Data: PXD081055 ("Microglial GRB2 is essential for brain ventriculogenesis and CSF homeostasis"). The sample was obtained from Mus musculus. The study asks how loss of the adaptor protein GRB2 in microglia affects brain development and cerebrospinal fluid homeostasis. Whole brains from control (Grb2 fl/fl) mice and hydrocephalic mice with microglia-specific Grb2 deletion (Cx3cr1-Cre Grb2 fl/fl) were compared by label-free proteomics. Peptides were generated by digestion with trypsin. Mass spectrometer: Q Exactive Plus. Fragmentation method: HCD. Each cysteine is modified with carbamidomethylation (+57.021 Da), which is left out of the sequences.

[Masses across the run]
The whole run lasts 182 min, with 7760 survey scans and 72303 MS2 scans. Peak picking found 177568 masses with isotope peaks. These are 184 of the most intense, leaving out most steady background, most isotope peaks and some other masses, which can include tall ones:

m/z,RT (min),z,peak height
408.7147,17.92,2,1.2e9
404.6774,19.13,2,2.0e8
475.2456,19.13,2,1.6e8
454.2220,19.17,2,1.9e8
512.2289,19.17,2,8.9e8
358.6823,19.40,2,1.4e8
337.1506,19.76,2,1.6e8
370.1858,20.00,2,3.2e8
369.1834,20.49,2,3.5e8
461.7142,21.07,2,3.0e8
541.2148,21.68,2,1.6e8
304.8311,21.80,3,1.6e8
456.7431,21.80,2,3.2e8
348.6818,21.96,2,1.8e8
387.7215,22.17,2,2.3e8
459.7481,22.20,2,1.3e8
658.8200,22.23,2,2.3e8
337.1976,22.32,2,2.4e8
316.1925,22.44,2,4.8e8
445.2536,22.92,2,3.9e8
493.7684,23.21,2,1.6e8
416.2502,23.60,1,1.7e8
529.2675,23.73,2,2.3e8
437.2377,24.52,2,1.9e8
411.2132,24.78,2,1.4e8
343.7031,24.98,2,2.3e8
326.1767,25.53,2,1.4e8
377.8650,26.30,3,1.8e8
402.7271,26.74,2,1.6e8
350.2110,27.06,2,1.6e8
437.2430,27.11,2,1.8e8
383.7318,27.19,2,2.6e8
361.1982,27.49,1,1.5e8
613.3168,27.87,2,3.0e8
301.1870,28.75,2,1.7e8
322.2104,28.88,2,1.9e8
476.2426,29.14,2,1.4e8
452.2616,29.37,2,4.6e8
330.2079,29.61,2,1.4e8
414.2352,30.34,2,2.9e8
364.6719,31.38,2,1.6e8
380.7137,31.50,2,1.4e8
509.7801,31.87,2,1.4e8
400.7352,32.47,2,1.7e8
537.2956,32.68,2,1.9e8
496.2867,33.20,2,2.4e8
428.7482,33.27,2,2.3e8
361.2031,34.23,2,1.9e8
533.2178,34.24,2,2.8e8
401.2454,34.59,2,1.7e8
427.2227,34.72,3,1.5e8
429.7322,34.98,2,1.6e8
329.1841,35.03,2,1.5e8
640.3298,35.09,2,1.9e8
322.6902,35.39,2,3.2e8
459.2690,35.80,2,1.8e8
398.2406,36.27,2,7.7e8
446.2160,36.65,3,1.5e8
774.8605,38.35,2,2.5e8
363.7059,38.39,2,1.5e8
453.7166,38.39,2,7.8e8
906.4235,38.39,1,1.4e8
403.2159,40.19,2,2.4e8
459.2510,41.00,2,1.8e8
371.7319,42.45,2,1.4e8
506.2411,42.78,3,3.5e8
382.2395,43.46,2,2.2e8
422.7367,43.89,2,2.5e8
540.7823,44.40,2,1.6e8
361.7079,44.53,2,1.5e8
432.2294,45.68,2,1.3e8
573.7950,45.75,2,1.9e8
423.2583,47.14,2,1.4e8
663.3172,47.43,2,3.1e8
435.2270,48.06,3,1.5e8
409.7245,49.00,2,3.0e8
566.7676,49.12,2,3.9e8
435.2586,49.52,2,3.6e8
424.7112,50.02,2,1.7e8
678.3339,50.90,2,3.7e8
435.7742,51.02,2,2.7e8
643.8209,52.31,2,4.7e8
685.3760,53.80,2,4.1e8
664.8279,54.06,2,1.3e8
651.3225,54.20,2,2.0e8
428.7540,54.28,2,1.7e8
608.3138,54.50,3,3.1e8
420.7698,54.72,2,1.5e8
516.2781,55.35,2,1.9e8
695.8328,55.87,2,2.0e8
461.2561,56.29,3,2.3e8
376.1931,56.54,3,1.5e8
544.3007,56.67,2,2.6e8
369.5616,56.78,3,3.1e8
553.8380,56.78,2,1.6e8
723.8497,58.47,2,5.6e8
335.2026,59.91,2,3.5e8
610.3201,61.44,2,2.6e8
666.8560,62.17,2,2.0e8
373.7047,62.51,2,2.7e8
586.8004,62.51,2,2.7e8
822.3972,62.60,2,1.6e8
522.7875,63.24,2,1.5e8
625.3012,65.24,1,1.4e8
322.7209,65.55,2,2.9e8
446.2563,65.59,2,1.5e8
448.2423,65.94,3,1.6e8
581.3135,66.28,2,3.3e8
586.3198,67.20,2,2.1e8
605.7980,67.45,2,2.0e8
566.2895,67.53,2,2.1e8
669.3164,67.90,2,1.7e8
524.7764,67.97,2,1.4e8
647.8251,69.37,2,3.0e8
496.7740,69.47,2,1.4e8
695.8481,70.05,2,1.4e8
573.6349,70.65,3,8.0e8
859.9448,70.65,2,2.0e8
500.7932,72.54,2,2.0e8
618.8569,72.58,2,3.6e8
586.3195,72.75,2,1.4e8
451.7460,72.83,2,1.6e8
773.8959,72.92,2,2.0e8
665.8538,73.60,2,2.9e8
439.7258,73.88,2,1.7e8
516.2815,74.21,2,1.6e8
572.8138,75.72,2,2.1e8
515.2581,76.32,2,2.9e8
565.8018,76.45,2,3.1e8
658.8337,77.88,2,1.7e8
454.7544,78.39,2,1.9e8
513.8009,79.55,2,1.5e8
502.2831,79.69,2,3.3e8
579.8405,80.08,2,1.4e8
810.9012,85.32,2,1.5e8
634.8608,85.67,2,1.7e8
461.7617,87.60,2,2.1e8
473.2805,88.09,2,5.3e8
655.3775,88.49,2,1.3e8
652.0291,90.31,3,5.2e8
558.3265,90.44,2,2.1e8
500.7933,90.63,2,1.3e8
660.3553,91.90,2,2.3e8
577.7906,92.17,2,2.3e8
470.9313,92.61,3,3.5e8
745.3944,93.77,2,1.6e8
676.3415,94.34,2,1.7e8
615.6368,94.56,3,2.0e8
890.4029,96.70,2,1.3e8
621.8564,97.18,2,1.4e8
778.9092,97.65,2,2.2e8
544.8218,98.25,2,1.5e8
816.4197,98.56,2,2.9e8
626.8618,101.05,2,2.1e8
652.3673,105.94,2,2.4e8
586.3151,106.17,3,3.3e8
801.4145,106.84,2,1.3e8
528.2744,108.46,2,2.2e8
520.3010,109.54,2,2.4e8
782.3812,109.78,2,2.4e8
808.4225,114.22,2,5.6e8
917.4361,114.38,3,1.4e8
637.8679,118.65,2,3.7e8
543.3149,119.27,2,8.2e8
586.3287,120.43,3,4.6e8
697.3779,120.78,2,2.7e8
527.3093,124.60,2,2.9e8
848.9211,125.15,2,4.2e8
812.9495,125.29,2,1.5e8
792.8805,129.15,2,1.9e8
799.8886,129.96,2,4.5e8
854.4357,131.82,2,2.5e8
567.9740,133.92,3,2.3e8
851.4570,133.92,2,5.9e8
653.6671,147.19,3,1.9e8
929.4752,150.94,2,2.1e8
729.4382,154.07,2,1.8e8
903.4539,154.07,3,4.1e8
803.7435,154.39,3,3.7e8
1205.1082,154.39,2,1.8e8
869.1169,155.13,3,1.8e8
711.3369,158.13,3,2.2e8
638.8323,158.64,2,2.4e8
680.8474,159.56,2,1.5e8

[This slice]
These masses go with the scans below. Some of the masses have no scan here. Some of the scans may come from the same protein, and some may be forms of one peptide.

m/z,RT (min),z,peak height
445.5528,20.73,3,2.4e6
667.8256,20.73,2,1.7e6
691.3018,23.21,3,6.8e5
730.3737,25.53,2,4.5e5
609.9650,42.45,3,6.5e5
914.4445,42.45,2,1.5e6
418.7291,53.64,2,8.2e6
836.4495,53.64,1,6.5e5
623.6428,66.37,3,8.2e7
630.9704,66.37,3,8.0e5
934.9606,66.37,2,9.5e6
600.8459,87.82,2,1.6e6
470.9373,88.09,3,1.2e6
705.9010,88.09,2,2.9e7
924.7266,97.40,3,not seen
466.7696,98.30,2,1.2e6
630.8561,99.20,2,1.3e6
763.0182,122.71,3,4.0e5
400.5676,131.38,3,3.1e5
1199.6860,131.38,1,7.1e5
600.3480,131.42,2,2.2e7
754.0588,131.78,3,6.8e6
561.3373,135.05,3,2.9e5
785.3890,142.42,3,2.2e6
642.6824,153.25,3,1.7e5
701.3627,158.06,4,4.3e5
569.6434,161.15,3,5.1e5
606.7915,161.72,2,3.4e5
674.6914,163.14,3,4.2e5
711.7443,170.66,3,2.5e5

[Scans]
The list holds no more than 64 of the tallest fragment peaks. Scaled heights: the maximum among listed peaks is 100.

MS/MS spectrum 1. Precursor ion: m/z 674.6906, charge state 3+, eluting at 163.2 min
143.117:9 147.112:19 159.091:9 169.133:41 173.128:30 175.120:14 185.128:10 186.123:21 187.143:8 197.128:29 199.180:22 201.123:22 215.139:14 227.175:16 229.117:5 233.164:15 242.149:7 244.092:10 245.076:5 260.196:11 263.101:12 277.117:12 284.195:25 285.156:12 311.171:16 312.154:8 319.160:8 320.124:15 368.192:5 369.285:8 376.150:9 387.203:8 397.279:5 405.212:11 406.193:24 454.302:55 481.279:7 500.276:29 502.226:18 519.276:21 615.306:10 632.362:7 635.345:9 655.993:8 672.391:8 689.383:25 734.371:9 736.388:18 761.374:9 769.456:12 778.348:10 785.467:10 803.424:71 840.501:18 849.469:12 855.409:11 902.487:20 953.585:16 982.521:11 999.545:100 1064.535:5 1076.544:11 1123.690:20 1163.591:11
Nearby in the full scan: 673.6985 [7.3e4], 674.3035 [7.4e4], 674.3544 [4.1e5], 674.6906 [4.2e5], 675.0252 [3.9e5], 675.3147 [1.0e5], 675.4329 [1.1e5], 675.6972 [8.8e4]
Peak labels: {"y(1)": 147.112, "y(3)": 319.160, "y(4)": 406.193, "y(5)": 519.276, "y(6)": 632.362, "y(7)": 689.383, "y(8)": 803.424, "y(9)": 902.487, "y(10)": 999.545, "y(10)^2": 500.276, "b(2)": 263.101, "b(3)": 320.124, "y(10)-17": 982.521, "internal-GLL": 284.195, "internal-NGL": 285.156, "internal-PVN": 311.171, "internal-PVNG": 368.192, "internal-PVNGL": 481.279}
Possible identities:
#1 FDGIFESLLPVNGLLSGDK with an M+1 precursor (confidence 0.99)

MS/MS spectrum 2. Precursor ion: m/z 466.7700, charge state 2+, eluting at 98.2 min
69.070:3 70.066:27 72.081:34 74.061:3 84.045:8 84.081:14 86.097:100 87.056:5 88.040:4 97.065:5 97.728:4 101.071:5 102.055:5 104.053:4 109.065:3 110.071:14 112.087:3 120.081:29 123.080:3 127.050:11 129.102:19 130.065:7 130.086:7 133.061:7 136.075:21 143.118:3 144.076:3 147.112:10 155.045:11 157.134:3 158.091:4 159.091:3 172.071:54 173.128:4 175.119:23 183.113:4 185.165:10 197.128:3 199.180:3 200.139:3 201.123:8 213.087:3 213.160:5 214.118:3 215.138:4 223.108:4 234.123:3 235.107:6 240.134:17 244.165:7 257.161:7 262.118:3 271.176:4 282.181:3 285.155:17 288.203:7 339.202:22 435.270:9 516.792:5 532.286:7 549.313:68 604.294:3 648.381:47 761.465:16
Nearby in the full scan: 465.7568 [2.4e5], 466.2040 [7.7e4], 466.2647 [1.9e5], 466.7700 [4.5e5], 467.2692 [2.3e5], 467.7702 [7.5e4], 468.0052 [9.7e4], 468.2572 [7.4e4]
Peak labels: {"y(1)": 175.119, "y(2)": 288.203, "y(3)": 435.270, "y(4)": 549.313, "y(5)": 648.381, "y(6)": 761.465, "b(2)": 172.071, "b(3)": 285.155, "y(1)-17": 158.091, "y(2)-17": 271.176, "y(4)-17": 532.286, "b(2)-17": 155.045, "a(2)": 144.076, "a(3)": 257.161, "internal-LV-28": 185.165, "internal-LV": 213.160, "internal-VN": 214.118, "internal-NF-28": 234.123, "internal-NF": 262.118, "imm(V)": 72.081, "imm(L/I)": 86.097, "imm(N)": 87.056, "imm(R-17)": 112.087, "imm(F)": 120.081}
Possible identities:
#1 GNLVNFLR (confidence 0.99)

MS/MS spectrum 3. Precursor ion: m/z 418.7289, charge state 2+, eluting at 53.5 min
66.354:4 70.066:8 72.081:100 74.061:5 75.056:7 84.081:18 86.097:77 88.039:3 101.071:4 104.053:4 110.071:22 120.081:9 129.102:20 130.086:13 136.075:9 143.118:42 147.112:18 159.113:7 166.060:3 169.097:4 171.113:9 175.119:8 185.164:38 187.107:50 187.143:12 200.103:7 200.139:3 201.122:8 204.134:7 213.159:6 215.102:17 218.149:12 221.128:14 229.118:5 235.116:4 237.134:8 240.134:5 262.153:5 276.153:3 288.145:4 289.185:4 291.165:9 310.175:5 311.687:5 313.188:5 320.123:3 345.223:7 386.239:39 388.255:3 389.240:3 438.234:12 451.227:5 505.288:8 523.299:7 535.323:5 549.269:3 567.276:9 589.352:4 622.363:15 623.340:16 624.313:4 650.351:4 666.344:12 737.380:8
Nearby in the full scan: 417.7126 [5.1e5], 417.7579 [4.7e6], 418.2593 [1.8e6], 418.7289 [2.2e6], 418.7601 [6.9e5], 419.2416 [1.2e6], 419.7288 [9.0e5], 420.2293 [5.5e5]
Peak labels: {"y(1)": 147.112, "y(2)": 218.149, "y(4)": 388.255, "y(5)": 535.323, "y(6)": 650.351, "y(7)": 737.380, "b(2)": 187.107, "y(1)-18": 129.102, "y(1)-17": 130.086, "y(2)-18": 200.139, "y(2)-17": 201.122, "b(2)-18": 169.097, "a(2)": 159.113, "internal-DFG": 320.123, "imm(V)": 72.081, "imm(K-17)": 84.081, "imm(L/I)": 86.097, "imm(D)": 88.039, "imm(F)": 120.081}
Possible identities:
#1 VSDFGLAK (confidence 0.95)
Likely co-fragmented peptide: GIVEFSGK (2+), giving b(2) 171.113, y(2) 204.134, y(3) 291.165, y(4) 438.234, y(5) 567.276, y(6) 666.344

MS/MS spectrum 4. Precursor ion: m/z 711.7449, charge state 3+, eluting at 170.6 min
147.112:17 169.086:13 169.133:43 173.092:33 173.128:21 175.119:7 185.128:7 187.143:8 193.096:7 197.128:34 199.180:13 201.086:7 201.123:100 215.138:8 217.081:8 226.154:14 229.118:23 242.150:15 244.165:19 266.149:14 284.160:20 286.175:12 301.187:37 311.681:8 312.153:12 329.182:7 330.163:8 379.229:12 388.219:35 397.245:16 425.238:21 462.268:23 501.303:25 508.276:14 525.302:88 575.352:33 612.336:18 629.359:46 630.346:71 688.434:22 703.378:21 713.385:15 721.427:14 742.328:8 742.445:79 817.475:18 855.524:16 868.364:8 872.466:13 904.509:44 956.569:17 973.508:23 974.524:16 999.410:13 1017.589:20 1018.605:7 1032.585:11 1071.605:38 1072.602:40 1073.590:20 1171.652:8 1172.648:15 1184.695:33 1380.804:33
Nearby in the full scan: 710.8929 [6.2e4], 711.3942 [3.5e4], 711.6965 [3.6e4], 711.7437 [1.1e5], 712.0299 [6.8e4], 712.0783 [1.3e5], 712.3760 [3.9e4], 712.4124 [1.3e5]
Peak labels: {"y(1)": 147.112, "y(2)": 244.165, "y(3)": 301.187, "y(4)": 388.219, "y(5)": 501.303, "y(6)": 629.359, "y(7)": 742.445, "y(8)": 855.524, "y(9)": 956.569, "y(10)": 1071.605, "y(11)": 1184.695, "y(13)": 1380.804, "b(2)": 229.118, "b(4)": 425.238, "y(2)-18": 226.154, "y(3)-17": 284.160, "y(5)-18^2": 242.150, "y(6)-17": 612.336, "a(2)": 201.123, "a(4)": 397.245, "internal-PV-28": 169.133, "internal-TL-28": 187.143, "internal-PV": 197.128, "internal-TL": 215.138, "internal-DT": 217.081, "internal-LDT-18": 312.153, "internal-SLQ": 329.182, "internal-LDT": 330.163, "internal-PVSLQ": 525.302, "y(10)+i": 1072.602}
Possible identities:
#1 DIPVSLQPVLDTLLQLSGPK (confidence 0.99)
Likely co-fragmented peptide: TALLDAAGVASLLTTAEAVVTEIPKEEK (4+), giving b(2) 173.092, b(3) 286.175, y(5) 630.346, b(8) 713.385, y(7) 872.466, y(10) 1171.652

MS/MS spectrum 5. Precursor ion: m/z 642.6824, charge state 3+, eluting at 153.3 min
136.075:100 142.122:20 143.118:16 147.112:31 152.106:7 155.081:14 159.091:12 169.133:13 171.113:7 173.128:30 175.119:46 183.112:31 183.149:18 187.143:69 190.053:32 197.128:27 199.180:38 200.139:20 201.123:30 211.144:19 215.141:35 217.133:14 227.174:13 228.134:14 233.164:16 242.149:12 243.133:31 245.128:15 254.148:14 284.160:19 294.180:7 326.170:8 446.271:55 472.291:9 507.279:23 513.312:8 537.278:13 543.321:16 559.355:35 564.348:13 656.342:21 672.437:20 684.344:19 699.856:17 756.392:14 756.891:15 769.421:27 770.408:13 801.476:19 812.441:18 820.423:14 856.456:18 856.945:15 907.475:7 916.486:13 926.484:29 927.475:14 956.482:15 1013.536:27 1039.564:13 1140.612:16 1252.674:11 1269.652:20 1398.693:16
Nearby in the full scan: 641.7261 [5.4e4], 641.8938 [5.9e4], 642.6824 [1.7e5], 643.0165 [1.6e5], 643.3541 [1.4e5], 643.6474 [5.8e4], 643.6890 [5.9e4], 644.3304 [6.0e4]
Peak labels: {"y(1)": 175.119, "y(4)": 537.278, "y(5)": 684.344, "y(6)": 812.441, "y(7)": 926.484, "y(8)": 1039.564, "y(9)": 1140.612, "y(10)": 1269.652, "y(11)": 1398.693, "y(11)^2": 699.856, "y(12)^2": 756.392, "y(14)^2": 856.456, "b(2)": 215.141, "b(2)-18": 197.128, "b(3)-18": 284.160, "a(2)": 187.143, "y(12)^2+i": 756.891}
Possible identities:
#1 LTSLLEETLNKFNFTR (confidence 0.99)
Likely co-fragmented peptide: EFEGEEEYLEILGITR (3+), giving y(4) 446.271, y(5) 559.355, y(6) 672.437, y(7) 801.476

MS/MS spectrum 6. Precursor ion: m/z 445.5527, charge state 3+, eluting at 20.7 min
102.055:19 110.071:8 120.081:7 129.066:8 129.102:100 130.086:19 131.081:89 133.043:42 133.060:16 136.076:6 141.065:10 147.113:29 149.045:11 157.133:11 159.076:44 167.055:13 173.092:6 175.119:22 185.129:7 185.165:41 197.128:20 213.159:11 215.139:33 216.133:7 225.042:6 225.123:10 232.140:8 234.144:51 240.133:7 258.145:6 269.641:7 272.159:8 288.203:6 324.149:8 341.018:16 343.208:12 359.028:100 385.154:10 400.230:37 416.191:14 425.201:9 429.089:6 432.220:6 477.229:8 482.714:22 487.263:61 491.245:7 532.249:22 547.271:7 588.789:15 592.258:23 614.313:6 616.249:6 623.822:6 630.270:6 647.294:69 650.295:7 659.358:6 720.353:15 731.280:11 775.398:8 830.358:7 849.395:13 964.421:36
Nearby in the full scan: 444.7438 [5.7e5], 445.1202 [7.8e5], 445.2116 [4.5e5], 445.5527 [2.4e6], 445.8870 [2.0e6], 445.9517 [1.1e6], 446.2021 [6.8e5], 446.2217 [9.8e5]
Peak labels: {"y(1)": 147.113, "y(2)": 234.144, "y(4)": 477.229, "y(5)": 592.258, "y(6)": 720.353, "y(7)": 849.395, "y(7)^2": 425.201, "y(8)": 964.421, "y(8)^2": 482.714, "y(9)^2": 532.249, "y(10)^2": 588.789, "b(2)": 159.076, "b(3)": 272.159, "y(1)-18": 129.102, "y(1)-17": 130.086, "y(2)-18": 216.133, "y(7)-18^2": 416.191, "b(2)-18": 141.065, "a(2)": 131.081, "imm(E)": 102.055}
Possible identities:
#1 SALVDEKDQDSK (confidence 0.99)

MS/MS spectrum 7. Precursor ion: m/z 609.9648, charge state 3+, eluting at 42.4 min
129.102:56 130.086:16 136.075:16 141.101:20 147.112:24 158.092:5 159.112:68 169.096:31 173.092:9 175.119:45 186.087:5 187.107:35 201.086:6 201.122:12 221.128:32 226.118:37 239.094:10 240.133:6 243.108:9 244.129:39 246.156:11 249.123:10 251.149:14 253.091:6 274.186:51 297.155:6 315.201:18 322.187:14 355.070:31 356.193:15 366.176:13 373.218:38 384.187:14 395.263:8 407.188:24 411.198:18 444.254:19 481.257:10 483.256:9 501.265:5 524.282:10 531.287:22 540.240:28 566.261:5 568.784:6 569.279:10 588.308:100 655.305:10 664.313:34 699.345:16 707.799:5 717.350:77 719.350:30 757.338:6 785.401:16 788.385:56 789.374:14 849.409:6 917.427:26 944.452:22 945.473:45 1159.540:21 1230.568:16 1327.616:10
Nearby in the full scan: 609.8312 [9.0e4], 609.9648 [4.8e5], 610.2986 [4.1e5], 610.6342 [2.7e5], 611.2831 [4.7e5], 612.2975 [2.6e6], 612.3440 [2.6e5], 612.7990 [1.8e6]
Peak labels: {"y(1)": 175.119, "y(3)": 373.218, "y(4)": 444.254, "y(5)": 531.287, "y(6)": 588.308, "y(7)": 717.350, "y(8)": 788.385, "y(9)": 917.427, "y(12)": 1159.540, "y(13)": 1230.568, "y(14)": 1327.616, "y(14)^2": 664.313, "b(2)": 187.107, "b(3)": 244.129, "b(6)": 501.265, "y(1)-17": 158.092, "y(3)-17": 356.193, "y(7)-18": 699.345, "y(14)-18^2": 655.305, "b(2)-18": 169.096, "b(3)-18": 226.118, "b(6)-18": 483.256, "a(2)": 159.112, "internal-EA-28": 173.092, "internal-GQ": 186.087, "internal-EA": 201.086, "internal-APA": 240.133, "internal-GGQ": 243.108, "internal-APAG": 297.155, "internal-PAGGQ": 411.198, "internal-PAGGQE": 540.240}
Possible identities:
#1 SVGVSAPAGGQEAEGSAPTR (confidence 0.99)

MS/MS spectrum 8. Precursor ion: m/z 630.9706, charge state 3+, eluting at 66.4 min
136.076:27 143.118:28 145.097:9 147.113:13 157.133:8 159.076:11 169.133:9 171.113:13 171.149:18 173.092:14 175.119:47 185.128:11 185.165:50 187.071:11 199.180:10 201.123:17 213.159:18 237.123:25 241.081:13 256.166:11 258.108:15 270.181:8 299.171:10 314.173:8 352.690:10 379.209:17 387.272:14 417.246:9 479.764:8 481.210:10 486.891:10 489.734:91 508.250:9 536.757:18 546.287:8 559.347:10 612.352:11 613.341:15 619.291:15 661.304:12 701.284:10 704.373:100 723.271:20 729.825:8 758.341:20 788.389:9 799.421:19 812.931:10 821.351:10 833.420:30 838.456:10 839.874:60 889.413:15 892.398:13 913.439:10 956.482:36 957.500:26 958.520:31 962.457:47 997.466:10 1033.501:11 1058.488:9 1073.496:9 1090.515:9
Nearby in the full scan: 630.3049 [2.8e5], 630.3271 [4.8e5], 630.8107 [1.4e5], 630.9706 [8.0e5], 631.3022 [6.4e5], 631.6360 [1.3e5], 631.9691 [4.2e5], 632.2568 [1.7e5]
Peak labels: {"y(1)": 175.119, "y(3)": 417.246, "y(4)": 546.287, "y(6)": 788.389, "y(8)": 956.482, "y(11)^2": 661.304, "y(12)^2": 729.825, "y(13)^2": 758.341, "y(14)^2": 839.874, "y(15)^2": 889.413, "b(2)": 213.159, "a(2)": 185.165, "imm(Y)": 136.076}
Possible identities:
#1 IVYGHLDDPANQEIER plus a sodium ion in place of a proton (+21.982 Da), site not determined (confidence 0.90)

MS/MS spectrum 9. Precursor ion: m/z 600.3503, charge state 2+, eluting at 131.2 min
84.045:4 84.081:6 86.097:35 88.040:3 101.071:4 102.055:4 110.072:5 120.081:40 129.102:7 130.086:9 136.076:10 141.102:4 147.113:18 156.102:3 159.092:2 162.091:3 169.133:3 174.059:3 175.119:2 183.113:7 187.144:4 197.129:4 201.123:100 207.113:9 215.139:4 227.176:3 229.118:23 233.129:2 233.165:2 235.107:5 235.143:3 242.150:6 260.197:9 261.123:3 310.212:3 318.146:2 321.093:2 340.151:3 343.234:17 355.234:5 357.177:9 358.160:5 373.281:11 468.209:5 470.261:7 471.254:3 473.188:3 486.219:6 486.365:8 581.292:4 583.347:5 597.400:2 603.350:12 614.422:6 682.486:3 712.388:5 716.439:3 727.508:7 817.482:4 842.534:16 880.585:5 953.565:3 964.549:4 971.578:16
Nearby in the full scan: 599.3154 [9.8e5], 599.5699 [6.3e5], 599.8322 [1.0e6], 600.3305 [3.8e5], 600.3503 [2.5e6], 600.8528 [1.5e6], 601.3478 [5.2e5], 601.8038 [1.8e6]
Peak labels: {"y(1)": 147.113, "y(2)": 260.197, "y(3)": 373.281, "y(4)": 486.365, "y(5)": 614.422, "y(6)": 727.508, "y(7)": 842.534, "y(8)": 971.578, "b(2)": 229.118, "b(3)": 358.160, "b(4)": 473.188, "y(1)-18": 129.102, "y(1)-17": 130.086, "y(5)-17": 597.400, "y(8)-18": 953.565, "b(3)-18": 340.151, "a(1)": 88.040, "a(2)": 201.123, "internal-IL": 227.176, "internal-LQ": 242.150, "internal-LQI": 355.234, "internal-DLQ": 357.177, "internal-DLQI": 470.261, "internal-EDLQ": 486.219, "imm(E-18)": 84.045, "imm(K-17)": 84.081, "imm(L/I)": 86.097, "imm(Q)": 101.071, "imm(E)": 102.055}
Possible identities:
#1 DLEDLQILIK (confidence 0.99)

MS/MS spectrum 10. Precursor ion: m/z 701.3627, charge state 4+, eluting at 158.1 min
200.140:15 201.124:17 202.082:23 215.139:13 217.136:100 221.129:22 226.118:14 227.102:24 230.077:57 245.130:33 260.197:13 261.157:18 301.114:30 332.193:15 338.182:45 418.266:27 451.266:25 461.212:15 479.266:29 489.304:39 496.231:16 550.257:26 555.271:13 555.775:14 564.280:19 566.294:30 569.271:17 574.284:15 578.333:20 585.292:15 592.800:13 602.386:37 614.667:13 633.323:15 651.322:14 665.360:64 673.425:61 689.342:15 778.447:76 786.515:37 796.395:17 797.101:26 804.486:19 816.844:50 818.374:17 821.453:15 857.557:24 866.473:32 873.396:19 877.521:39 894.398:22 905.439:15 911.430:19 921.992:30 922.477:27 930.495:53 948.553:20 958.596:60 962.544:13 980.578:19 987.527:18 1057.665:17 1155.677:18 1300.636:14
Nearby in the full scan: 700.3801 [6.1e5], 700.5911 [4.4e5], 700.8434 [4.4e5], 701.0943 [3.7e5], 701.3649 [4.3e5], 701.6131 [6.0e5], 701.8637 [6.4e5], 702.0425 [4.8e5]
Peak labels: {"y(2)": 260.197, "y(4)": 418.266, "y(5)": 489.304, "y(6)": 602.386, "y(7)": 673.425, "y(8)": 786.515, "y(9)": 857.557, "y(10)": 958.596, "y(11)": 1057.665, "y(19)^2": 962.544, "b(2)": 230.077, "b(3)": 301.114, "b(15)^2": 816.844, "b(16)^2": 873.396, "y(4)-17^2": 201.124, "a(2)": 202.082, "internal-PE(+21.98)IVTA": 633.323}
Possible identities:
#1 NDANPETHAFVTSPEIVTALAIAGTLK and a sodium ion in place of a proton (+21.982 Da), position not fixed by the fragments (confidence 0.90)

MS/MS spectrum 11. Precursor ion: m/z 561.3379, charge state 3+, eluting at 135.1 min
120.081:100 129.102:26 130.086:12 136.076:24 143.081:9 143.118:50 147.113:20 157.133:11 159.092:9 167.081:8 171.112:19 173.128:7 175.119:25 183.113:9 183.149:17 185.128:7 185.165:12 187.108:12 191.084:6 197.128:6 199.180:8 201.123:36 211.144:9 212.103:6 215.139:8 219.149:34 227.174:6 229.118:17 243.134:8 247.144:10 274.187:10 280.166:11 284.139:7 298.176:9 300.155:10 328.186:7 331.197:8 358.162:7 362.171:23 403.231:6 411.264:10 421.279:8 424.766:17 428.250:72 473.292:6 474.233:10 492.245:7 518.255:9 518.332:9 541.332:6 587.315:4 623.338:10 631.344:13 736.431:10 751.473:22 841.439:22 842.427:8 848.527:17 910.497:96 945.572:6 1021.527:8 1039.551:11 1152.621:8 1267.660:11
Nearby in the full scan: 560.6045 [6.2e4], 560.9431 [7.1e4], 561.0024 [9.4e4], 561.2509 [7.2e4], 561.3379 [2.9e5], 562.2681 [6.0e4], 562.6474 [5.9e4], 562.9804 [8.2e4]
Peak labels: {"y(1)": 147.113, "y(3)": 331.197, "y(4)": 428.250, "y(5)": 541.332, "y(7)": 751.473, "y(8)": 848.527, "y(8)^2": 424.766, "y(9)": 945.572, "y(9)^2": 473.292, "b(6)": 623.338, "b(7)": 736.431, "y(1)-18": 129.102, "y(1)-17": 130.086, "b(5)-18": 492.245, "a(3)": 298.176, "internal-ILPP": 421.279, "internal-PPPLI": 518.332}
Possible identities:
#1 EPVPSILPPPLIPPSK with an M+1 precursor (confidence 0.98)

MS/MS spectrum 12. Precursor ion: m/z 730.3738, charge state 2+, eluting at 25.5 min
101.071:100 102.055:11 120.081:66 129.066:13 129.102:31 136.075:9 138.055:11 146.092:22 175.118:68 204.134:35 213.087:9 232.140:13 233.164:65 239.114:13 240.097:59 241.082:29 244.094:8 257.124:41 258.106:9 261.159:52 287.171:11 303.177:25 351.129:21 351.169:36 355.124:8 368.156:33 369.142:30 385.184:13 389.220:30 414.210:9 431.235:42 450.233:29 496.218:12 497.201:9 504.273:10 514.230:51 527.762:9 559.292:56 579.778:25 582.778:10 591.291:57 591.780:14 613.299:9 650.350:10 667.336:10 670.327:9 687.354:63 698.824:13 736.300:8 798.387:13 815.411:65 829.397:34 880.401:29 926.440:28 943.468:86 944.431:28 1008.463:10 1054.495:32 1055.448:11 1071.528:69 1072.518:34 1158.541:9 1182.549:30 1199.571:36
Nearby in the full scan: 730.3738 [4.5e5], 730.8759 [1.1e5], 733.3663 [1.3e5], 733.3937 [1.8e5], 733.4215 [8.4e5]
Peak labels: {"y(1)": 175.118, "y(2)": 303.177, "y(3)": 431.235, "y(4)": 559.292, "y(5)": 687.354, "y(6)": 815.411, "y(7)": 943.468, "y(8)": 1071.528, "b(2)": 261.159, "b(3)": 389.220, "y(3)-17": 414.210, "y(5)-17": 670.327, "y(6)-17": 798.387, "y(7)-17": 926.440, "y(8)-17": 1054.495, "y(9)-17": 1182.549, "y(9)-17^2": 591.780, "a(2)": 233.164, "internal-QQ": 257.124, "internal-QQQ": 385.184, "imm(Q)": 101.071, "imm(F)": 120.081}
Possible identities:
#1 FLQQQQQQQQR (confidence 0.99)

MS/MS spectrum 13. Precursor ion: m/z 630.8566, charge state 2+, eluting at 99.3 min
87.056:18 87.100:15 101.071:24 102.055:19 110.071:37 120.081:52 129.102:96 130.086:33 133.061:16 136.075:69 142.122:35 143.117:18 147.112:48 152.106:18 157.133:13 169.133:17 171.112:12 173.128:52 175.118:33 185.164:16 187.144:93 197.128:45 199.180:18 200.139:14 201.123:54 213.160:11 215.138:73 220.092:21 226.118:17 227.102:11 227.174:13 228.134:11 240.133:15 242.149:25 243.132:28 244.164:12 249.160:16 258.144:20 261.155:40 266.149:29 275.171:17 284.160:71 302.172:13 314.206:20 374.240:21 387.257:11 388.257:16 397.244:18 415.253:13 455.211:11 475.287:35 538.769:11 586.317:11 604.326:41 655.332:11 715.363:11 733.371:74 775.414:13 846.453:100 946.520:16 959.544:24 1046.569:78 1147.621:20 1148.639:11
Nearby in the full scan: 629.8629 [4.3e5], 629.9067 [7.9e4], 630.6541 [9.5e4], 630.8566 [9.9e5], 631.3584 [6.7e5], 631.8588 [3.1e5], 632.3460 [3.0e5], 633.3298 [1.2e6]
Relative to scan 5, this peptide measures about 665.33 Da lighter. Recurring here: that scan's b(2). Moved by the same mass: scan 5's y(6) to 147.112 (y(1) here), y(7) to 261.155 (y(2) here), y(8) to 374.240 (y(3) here), y(9) to 475.287 (y(4) here), y(10) to 604.326 (y(5) here).
Peak labels: {"y(1)": 147.112, "y(2)": 261.155, "y(3)": 374.240, "y(4)": 475.287, "y(5)": 604.326, "y(6)": 733.371, "y(7)": 846.453, "y(8)": 959.544, "y(9)": 1046.569, "y(10)": 1147.621, "b(2)": 215.138, "b(3)": 302.172, "b(4)": 415.253, "y(1)-18": 129.102, "y(1)-17": 130.086, "y(5)-18": 586.317, "y(6)-18": 715.363, "b(2)-18": 197.128, "b(3)-18": 284.160, "b(4)-18": 397.244, "a(2)": 187.144, "a(4)": 387.257, "internal-SL-28": 173.128, "internal-LL-28": 199.180, "internal-LN-28": 200.139, "internal-SL": 201.123, "internal-LL": 227.174, "internal-LN": 228.134, "internal-LE": 243.132, "internal-SLL": 314.206, "imm(N)": 87.056, "imm(E)": 102.055}
Possible identities:
#1 LTSLLEETLNK (confidence 0.99)

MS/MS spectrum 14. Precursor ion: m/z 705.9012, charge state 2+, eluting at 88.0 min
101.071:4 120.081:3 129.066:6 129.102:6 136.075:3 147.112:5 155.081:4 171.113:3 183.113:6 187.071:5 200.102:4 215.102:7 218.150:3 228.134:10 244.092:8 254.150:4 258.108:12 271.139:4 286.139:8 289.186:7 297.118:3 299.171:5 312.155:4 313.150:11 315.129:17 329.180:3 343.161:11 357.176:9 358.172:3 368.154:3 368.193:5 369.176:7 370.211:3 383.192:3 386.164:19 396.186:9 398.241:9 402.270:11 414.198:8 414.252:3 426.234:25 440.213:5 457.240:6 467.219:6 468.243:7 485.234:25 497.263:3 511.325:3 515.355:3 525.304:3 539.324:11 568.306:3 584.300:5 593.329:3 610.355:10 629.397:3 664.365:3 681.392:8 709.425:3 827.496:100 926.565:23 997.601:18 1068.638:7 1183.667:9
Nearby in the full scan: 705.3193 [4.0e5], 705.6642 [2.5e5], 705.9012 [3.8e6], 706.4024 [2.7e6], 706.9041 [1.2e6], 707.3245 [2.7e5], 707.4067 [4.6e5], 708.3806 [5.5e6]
Peak labels: {"y(1)": 147.112, "y(2)": 218.150, "y(3)": 289.186, "y(4)": 402.270, "y(5)": 515.355, "y(6)": 629.397, "y(8)": 827.496, "y(8)^2": 414.252, "y(9)": 926.565, "y(10)": 997.601, "y(11)": 1068.638, "y(12)": 1183.667, "b(2)": 129.066, "b(3)": 228.134, "b(4)": 343.161, "b(5)": 414.198, "b(6)": 485.234, "b(7)": 584.300, "y(1)-18": 129.102, "b(5)-18": 396.186, "b(6)-18": 467.219, "a(2)": 101.071, "a(6)": 457.240, "internal-AV": 171.113, "internal-DA": 187.071, "internal-VD": 215.102, "internal-DAA": 258.108, "internal-AVD": 286.139, "internal-PTN": 313.150, "internal-TNI": 329.180, "internal-AVDA": 357.176, "internal-PTNI": 426.234, "internal-PTNIIA": 610.355}
Possible identities:
#1 GAVDAAVPTNIIAAK (confidence 0.99)

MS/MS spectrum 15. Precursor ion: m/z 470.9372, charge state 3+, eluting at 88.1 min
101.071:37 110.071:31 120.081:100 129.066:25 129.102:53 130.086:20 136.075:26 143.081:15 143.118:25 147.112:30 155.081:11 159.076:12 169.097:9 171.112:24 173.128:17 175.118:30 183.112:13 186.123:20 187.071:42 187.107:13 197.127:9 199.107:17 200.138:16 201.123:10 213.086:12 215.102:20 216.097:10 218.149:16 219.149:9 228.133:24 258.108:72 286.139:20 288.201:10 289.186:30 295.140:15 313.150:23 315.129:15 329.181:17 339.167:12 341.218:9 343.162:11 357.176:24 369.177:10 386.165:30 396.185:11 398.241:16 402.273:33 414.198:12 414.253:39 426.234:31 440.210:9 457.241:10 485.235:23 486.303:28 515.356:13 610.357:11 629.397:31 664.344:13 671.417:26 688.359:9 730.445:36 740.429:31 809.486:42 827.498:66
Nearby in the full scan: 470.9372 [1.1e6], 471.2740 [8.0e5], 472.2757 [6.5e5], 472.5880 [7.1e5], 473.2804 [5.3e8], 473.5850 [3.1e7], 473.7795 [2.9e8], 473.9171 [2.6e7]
The same neutral mass as scan 14, at another charge and at about the same time. Recurring here: scan 14's y(1), y(2), y(3), y(4), y(5), y(6), y(8) and y(8)^2.
Peak labels: {"y(1)": 147.112, "y(2)": 218.149, "y(3)": 289.186, "y(4)": 402.273, "y(5)": 515.356, "y(6)": 629.397, "y(7)": 730.445, "y(8)": 827.498, "y(8)^2": 414.253, "b(2)": 129.066, "b(3)": 228.133, "b(4)": 343.162, "b(5)": 414.198, "b(6)": 485.235, "y(1)-18": 129.102, "y(1)-17": 130.086, "y(2)-17": 201.123, "y(8)-18": 809.486, "b(5)-18": 396.185, "a(2)": 101.071, "a(3)": 200.138, "a(6)": 457.241, "internal-DAA": 258.108, "internal-AVD": 286.139, "internal-PTN-18": 295.140, "internal-PTN": 313.150, "internal-TNI": 329.181, "internal-NII": 341.218, "internal-AVDA": 357.176, "internal-PTNI": 426.234, "internal-PTNIIA": 610.357}
Possible identities:
#1 GAVDAAVPTNIIAAK (confidence 0.99)

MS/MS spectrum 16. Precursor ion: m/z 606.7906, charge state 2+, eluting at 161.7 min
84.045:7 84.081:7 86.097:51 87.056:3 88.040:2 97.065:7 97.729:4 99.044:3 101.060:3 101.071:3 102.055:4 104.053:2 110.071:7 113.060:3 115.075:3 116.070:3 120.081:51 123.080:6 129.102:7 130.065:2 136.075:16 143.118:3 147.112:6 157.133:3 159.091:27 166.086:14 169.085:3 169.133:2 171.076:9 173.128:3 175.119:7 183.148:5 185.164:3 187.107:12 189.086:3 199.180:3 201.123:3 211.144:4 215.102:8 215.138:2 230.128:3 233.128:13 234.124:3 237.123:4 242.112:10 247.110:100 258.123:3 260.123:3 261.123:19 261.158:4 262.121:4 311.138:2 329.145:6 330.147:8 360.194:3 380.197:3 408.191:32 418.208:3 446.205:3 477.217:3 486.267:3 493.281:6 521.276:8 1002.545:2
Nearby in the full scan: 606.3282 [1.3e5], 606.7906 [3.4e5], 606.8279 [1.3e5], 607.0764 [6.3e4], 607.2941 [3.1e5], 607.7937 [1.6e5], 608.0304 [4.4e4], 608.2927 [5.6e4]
Peak labels: {"y(2)": 247.110, "y(3)": 360.194, "b(2)": 189.086, "b(3)": 260.123, "b(4)": 446.205, "b(2)-18": 171.076, "b(3)-18": 242.112, "a(4)": 418.208, "internal-LP-28": 183.148, "internal-LP": 211.144, "internal-AW-28": 230.128, "internal-PY-28": 233.128, "internal-AW": 258.123, "internal-PY": 261.123, "internal-FL": 261.158, "internal-YF": 311.138, "internal-PYF": 408.191, "internal-PYFL": 521.276, "imm(L/I)": 86.097, "imm(M)": 104.053, "imm(F)": 120.081, "imm(Y)": 136.075, "imm(W)": 159.091}
Possible identities:
#1 STAWPYFLPM (confidence 0.98)

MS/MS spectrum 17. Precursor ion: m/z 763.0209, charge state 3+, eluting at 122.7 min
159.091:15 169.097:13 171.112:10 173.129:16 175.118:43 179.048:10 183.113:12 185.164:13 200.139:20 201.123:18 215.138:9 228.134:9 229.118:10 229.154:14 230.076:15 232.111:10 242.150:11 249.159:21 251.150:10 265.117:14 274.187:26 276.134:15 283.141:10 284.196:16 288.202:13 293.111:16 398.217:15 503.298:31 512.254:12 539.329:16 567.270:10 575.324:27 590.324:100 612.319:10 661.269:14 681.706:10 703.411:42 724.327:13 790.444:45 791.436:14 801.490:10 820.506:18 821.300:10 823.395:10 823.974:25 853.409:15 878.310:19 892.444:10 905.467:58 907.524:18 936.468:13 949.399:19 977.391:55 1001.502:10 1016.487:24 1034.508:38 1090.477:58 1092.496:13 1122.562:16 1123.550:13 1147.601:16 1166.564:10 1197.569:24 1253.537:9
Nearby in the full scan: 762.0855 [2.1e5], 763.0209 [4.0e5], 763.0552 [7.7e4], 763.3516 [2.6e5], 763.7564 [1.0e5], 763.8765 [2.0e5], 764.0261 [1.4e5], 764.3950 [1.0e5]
Peak labels: {"y(1)": 175.118, "y(2)": 288.202, "y(5)": 590.324, "y(6)": 703.411, "y(7)": 790.444, "y(8)": 905.467, "y(9)": 1034.508, "y(10)": 1197.569, "b(2)": 230.076, "b(5)": 661.269, "b(6)": 821.300, "b(8)": 977.391, "b(9)": 1090.477, "b(10)": 1253.537, "a(8)": 949.399, "internal-SL-28": 173.129, "internal-SL-18": 183.113, "internal-SL": 201.123, "internal-QI": 242.150, "internal-YE-28": 265.117, "internal-YE": 293.111}
Possible identities:
#1 DNFFHCGVLYEDSLSSQIR (confidence 0.99)

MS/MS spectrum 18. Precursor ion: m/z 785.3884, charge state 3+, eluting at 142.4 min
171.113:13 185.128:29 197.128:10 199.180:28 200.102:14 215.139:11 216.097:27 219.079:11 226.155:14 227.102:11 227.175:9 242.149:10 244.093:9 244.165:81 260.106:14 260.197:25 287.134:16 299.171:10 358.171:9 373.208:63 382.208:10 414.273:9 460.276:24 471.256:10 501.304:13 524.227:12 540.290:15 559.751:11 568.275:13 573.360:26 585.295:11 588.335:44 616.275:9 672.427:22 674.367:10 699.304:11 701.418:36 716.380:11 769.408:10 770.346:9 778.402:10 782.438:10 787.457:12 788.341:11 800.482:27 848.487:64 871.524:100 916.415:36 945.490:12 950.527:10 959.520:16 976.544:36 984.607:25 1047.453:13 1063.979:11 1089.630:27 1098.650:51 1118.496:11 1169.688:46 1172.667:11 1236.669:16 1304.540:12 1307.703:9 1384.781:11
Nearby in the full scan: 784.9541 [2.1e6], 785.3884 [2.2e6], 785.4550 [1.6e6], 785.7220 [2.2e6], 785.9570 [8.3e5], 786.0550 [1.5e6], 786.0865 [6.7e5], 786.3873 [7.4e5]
Peak labels: {"y(2)": 244.165, "y(4)": 414.273, "y(5)": 501.304, "y(6)": 588.335, "y(7)": 701.418, "y(8)": 848.487, "y(9)": 976.544, "y(10)": 1089.630, "y(11)": 1236.669, "y(12)": 1307.703, "b(2)": 171.113, "b(6)": 616.275, "b(9)": 916.415, "b(10)": 1047.453, "b(11)": 1118.496, "y(2)-18": 226.155, "y(5)-18^2": 242.149, "y(9)-17": 959.520, "y(11)-64": 1172.667, "b(8)-18": 770.346}
Possible identities:
#1 VAMQDATAQMAM(+15.99)LQFISSGLPK (confidence 0.99)
Likely co-fragmented peptide: LASQANIAQVLAELK (2+), giving b(2) 185.128, y(2) 260.197, y(4) 460.276, b(5) 471.256, y(5) 573.360, b(6) 585.295, y(6) 672.427, y(7) 800.482, y(8) 871.524, y(9) 984.607, y(10) 1098.650, y(11) 1169.688, y(13) 1384.781

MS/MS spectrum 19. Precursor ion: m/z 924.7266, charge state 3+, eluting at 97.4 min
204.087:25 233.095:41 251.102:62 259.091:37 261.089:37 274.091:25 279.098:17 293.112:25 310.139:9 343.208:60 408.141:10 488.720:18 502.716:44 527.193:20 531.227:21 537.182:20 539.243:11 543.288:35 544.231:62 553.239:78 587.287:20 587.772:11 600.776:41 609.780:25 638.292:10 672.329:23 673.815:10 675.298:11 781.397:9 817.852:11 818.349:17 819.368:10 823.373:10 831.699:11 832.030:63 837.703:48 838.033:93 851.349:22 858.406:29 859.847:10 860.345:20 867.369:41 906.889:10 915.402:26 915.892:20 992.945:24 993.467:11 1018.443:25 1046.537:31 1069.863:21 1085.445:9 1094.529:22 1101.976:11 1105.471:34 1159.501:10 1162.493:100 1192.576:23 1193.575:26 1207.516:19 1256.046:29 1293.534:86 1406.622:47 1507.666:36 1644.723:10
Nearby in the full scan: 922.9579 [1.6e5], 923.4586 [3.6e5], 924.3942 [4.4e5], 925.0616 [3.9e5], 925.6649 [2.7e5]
Peak labels: {"y(3)": 343.208, "y(5)": 543.288, "y(6)": 672.329, "y(7)": 858.406, "y(8)": 1018.443, "y(9)": 1105.471, "y(9)^2": 553.239, "y(10)": 1162.493, "y(11)": 1293.534, "y(12)": 1406.622, "y(13)": 1507.666, "y(14)": 1644.723, "y(18)^2": 992.945, "y(22)^2": 1207.516, "y(23)^2": 1256.046, "y(23)^3": 837.703, "b(2)": 261.089, "y(9)-18^2": 544.231, "a(2)": 233.095, "internal-PPD": 310.139, "internal-PPDGC": 527.193, "y(23)^3+i": 838.033}
Possible identities:
#1 MEPPDGCPGSVHTLMGSCWEAEPAR with an M+1 precursor (confidence 0.99)

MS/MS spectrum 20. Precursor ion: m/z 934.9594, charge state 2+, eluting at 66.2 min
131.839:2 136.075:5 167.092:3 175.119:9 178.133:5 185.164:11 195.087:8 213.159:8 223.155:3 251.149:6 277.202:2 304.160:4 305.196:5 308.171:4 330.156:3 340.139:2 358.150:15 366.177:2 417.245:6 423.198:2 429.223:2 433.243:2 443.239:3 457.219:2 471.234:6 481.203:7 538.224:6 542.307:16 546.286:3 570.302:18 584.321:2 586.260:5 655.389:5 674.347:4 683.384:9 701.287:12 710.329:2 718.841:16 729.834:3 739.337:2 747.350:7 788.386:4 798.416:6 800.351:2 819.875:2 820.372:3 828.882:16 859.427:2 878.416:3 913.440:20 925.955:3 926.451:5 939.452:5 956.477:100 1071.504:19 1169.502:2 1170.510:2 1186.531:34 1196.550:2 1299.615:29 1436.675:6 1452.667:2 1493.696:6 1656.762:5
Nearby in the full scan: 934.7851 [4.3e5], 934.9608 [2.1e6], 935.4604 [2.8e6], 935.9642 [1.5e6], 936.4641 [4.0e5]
Compared with scan 8, this peptide measures about 21.99 Da lighter. The peaks in common include that scan's b(2), y(1), y(3), y(4), y(6) and y(8). Shifted by that mass, divided by the ion's charge: that scan's y(12)^2 to 718.841, y(13)^2 to 747.350, y(14)^2 to 828.882, y(15)^2 to 878.416.
Peak labels: {"y(1)": 175.119, "y(2)": 304.160, "y(3)": 417.245, "y(4)": 546.286, "y(5)": 674.347, "y(6)": 788.386, "y(7)": 859.427, "y(8)": 956.477, "y(9)": 1071.504, "y(10)": 1186.531, "y(11)": 1299.615, "y(12)": 1436.675, "y(12)^2": 718.841, "y(13)": 1493.696, "y(13)^2": 747.350, "y(14)": 1656.762, "y(14)^2": 828.882, "y(15)^2": 878.416, "b(2)": 213.159, "b(4)": 433.243, "b(5)": 570.302, "b(6)": 683.384, "b(7)": 798.416, "b(8)": 913.440, "b(8)^2": 457.219, "b(13)": 1452.667, "y(8)-17": 939.452, "y(10)-17": 1169.502, "y(12)-17^2": 710.329, "y(14)-18^2": 819.875, "y(14)-17^2": 820.372, "a(2)": 185.164, "a(5)": 542.307, "a(6)": 655.389, "prec-18^2": 925.955, "prec-17^2": 926.451, "internal-GH-28": 167.092, "internal-GH": 195.087, "internal-HL-28": 223.155, "internal-HL": 251.149, "internal-GHL": 308.171, "internal-YGH": 358.150, "internal-HLD": 366.177, "internal-GHLD": 423.198, "internal-YGHL": 471.234, "internal-HLDD": 481.203, "imm(Y)": 136.075, "y(10)-17+i": 1170.510}
Possible identities:
#1 IVYGHLDDPANQEIER (confidence 0.99)

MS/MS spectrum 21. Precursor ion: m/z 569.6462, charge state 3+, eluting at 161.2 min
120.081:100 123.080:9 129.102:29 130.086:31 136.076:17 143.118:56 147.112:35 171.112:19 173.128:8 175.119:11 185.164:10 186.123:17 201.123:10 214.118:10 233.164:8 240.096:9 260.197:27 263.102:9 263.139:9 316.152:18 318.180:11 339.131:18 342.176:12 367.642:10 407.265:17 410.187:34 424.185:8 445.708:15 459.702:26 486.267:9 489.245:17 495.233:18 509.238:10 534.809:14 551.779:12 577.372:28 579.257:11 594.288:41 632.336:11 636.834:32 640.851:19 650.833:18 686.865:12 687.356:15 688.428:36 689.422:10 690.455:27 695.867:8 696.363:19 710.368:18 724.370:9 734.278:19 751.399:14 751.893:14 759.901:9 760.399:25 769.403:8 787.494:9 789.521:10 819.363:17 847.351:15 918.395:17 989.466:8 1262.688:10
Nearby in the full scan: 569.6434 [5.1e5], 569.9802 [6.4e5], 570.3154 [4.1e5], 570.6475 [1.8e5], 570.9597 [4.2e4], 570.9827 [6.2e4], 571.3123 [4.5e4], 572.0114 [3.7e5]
Peak labels: {"y(1)": 147.112, "y(2)": 260.197, "y(3)": 407.265, "y(5)": 577.372, "y(6)": 690.455, "y(7)": 789.521, "y(12)^2": 640.851, "b(2)": 171.112, "b(7)": 734.278, "b(9)": 918.395, "y(1)-18": 129.102, "y(1)-17": 130.086, "y(12)-18": 1262.688, "y(12)-17^2": 632.336, "y(13)-18^2": 695.867, "y(13)-17^2": 696.363, "y(14)-18^2": 759.901, "y(14)-17^2": 760.399, "a(2)": 143.118, "internal-GIF": 318.180, "imm(F)": 120.081}
Possible identities:
#1 AVQQPDGLAVLGIFLK plus a potassium ion in place of a proton (+37.956 Da), site not determined (confidence 0.90)

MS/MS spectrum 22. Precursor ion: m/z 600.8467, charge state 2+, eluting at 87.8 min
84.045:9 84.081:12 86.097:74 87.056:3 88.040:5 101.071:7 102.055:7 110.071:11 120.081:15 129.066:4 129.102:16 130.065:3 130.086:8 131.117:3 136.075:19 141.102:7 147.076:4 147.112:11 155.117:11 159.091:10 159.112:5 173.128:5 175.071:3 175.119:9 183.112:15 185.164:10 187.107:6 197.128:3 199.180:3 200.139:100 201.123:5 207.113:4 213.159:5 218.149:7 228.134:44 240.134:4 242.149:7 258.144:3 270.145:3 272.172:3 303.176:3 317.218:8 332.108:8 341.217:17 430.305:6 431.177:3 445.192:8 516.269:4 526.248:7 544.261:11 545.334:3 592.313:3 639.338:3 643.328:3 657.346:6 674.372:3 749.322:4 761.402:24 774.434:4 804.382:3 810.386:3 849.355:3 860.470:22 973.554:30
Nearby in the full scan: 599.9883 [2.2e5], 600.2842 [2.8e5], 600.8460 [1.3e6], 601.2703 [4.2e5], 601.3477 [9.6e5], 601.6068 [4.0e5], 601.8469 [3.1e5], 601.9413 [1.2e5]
Peak labels: {"y(1)": 147.112, "y(2)": 218.149, "y(3)": 317.218, "y(4)": 430.305, "y(6)": 674.372, "y(7)": 761.402, "y(8)": 860.470, "y(9)": 973.554, "b(2)": 228.134, "b(3)": 341.217, "y(1)-18": 129.102, "y(1)-17": 130.086, "y(2)-17": 201.123, "y(6)-17": 657.346, "b(6)-17": 639.338, "a(1)": 87.056, "a(2)": 200.139, "internal-VS-28": 159.112, "internal-LV-28": 185.164, "internal-VS": 187.107, "internal-LV": 213.159, "internal-SED": 332.108, "internal-VSED": 431.177, "internal-SEDL": 445.192, "imm(E-18)": 84.045, "imm(K-17)": 84.081, "imm(L/I)": 86.097, "imm(D)": 88.040, "imm(E)": 102.055}
Possible identities:
#1 NILVSEDLVAK (confidence 0.99)

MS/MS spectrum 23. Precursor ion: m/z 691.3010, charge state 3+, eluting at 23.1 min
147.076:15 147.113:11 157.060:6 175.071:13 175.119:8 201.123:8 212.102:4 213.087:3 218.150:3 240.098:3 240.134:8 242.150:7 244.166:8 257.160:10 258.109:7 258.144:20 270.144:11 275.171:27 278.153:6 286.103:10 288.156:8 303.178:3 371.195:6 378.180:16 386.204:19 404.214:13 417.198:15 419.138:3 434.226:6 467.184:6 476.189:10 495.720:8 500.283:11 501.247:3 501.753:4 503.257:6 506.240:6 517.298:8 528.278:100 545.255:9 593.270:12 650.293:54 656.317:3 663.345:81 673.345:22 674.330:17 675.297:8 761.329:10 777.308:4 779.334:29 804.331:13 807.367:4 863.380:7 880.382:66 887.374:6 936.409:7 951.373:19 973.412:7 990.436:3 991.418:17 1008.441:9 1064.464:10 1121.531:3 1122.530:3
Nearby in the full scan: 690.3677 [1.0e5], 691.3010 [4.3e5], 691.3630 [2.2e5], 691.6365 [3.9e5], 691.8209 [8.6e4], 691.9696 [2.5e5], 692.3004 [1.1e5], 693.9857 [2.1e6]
Peak labels: {"y(1)": 147.113, "y(2)": 218.150, "y(3)": 378.180, "y(4)": 506.240, "y(5)": 593.270, "y(6)": 650.293, "y(7)": 779.334, "y(8)": 880.382, "y(9)": 1008.441, "y(10)": 1121.531, "b(2)": 175.071, "b(4)": 419.138, "b(6)": 675.297, "b(7)": 804.331, "b(8)": 951.373, "b(8)^2": 476.189, "b(9)": 1064.464, "y(2)-17": 201.123, "y(7)-18": 761.329, "y(9)-18": 990.436, "y(9)-17": 991.418, "y(9)-18^2": 495.720, "b(2)-18": 157.060, "b(3)-18": 286.103, "b(8)-64": 887.374, "b(8)-18^2": 467.184, "a(2)": 147.076, "internal-QE-18": 240.098, "internal-LQ": 242.150, "internal-KQ": 257.160, "internal-QE": 258.109, "internal-KQE": 386.204, "y(10)+i": 1122.530}
Possible identities:
#1 SSEDKQEM(+15.99)LQTEGSQCAK (confidence 0.99)

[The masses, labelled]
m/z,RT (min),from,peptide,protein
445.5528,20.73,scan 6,SALVDEKDQDSK,Glrx5
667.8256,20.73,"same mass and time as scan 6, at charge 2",SALVDEKDQDSK,Glrx5
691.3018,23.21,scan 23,SSEDKQEM(+15.99)LQTEGSQCAK,Atp6v1h
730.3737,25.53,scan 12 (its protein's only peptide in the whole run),FLQQQQQQQQR,Ctu2 (rests on one peptide)
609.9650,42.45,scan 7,SVGVSAPAGGQEAEGSAPTR,Matk
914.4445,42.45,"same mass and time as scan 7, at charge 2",SVGVSAPAGGQEAEGSAPTR,Matk
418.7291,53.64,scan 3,VSDFGLAK,Matk
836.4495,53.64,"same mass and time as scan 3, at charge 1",VSDFGLAK,Matk
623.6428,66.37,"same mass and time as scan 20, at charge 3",IVYGHLDDPANQEIER,Aco2
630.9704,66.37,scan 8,IVYGHLDDPANQEIER with a sodium ion in place of a proton (+21.982 Da); the site is not settled,Aco2
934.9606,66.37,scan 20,IVYGHLDDPANQEIER,Aco2
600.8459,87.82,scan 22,NILVSEDLVAK,Matk
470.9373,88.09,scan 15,GAVDAAVPTNIIAAK,Atp6v1h
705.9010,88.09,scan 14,GAVDAAVPTNIIAAK,Atp6v1h
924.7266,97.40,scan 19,MEPPDGCPGSVHTLMGSCWEAEPAR with an M+1 precursor,Matk
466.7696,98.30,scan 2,GNLVNFLR,Matk
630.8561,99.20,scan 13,LTSLLEETLNK,Nrbp1
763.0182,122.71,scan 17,DNFFHCGVLYEDSLSSQIR,Itm2c
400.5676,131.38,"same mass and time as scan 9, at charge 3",DLEDLQILIK,Aco2
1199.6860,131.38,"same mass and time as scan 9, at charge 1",DLEDLQILIK,Aco2
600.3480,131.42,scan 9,DLEDLQILIK,Aco2
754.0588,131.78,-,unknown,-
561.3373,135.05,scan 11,EPVPSILPPPLIPPSK with an M+1 precursor,Eps15l1
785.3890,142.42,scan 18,VAMQDATAQMAM(+15.99)LQFISSGLPK,Aco2
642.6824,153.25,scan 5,LTSLLEETLNKFNFTR,Nrbp1
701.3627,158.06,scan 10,NDANPETHAFVTSPEIVTALAIAGTLK with a sodium ion in place of a proton (+21.982 Da); the site is not settled,Aco2
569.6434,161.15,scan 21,AVQQPDGLAVLGIFLK with a potassium ion in place of a proton (+37.956 Da); the site is not settled,Ca2
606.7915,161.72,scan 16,STAWPYFLPM,Atp6v1h
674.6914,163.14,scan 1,FDGIFESLLPVNGLLSGDK with an M+1 precursor,Eps15l1
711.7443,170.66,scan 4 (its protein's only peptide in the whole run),DIPVSLQPVLDTLLQLSGPK,Wdr81 (rests on one peptide)

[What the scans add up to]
- Scans 1 and 11: 2 peptides of Epidermal growth factor receptor substrate 15-like 1 (Eps15l1, Q60902). These scans cover residues 131-149 and 198-213 of its 907 residues.
- Scans 2, 3, 7, 19 and 22: 5 peptides of Megakaryocyte-associated tyrosine-protein kinase (Matk, P41242). These scans cover residues 308-315, 355-373, 441-465 and 482-501 of its 505 residues.
- Scans 5 and 13: 2 peptides of Nuclear receptor-binding protein (Nrbp1, Q99J45). These scans cover residues 507-522 of its 535 residues.
- Scans 8, 9, 10, 18 and 20: 4 peptides of Aconitate hydratase, mitochondrial (Aco2, Q99KI0). These scans cover residues 69-84, 96-117, 480-506 and 578-587 of its 780 residues.
- Scans 14, 15, 16 and 23: 3 peptides of V-type proton ATPase subunit H (Atp6v1h, Q8BVE3). These scans cover residues 8-22, 58-75 and 120-129 of its 483 residues.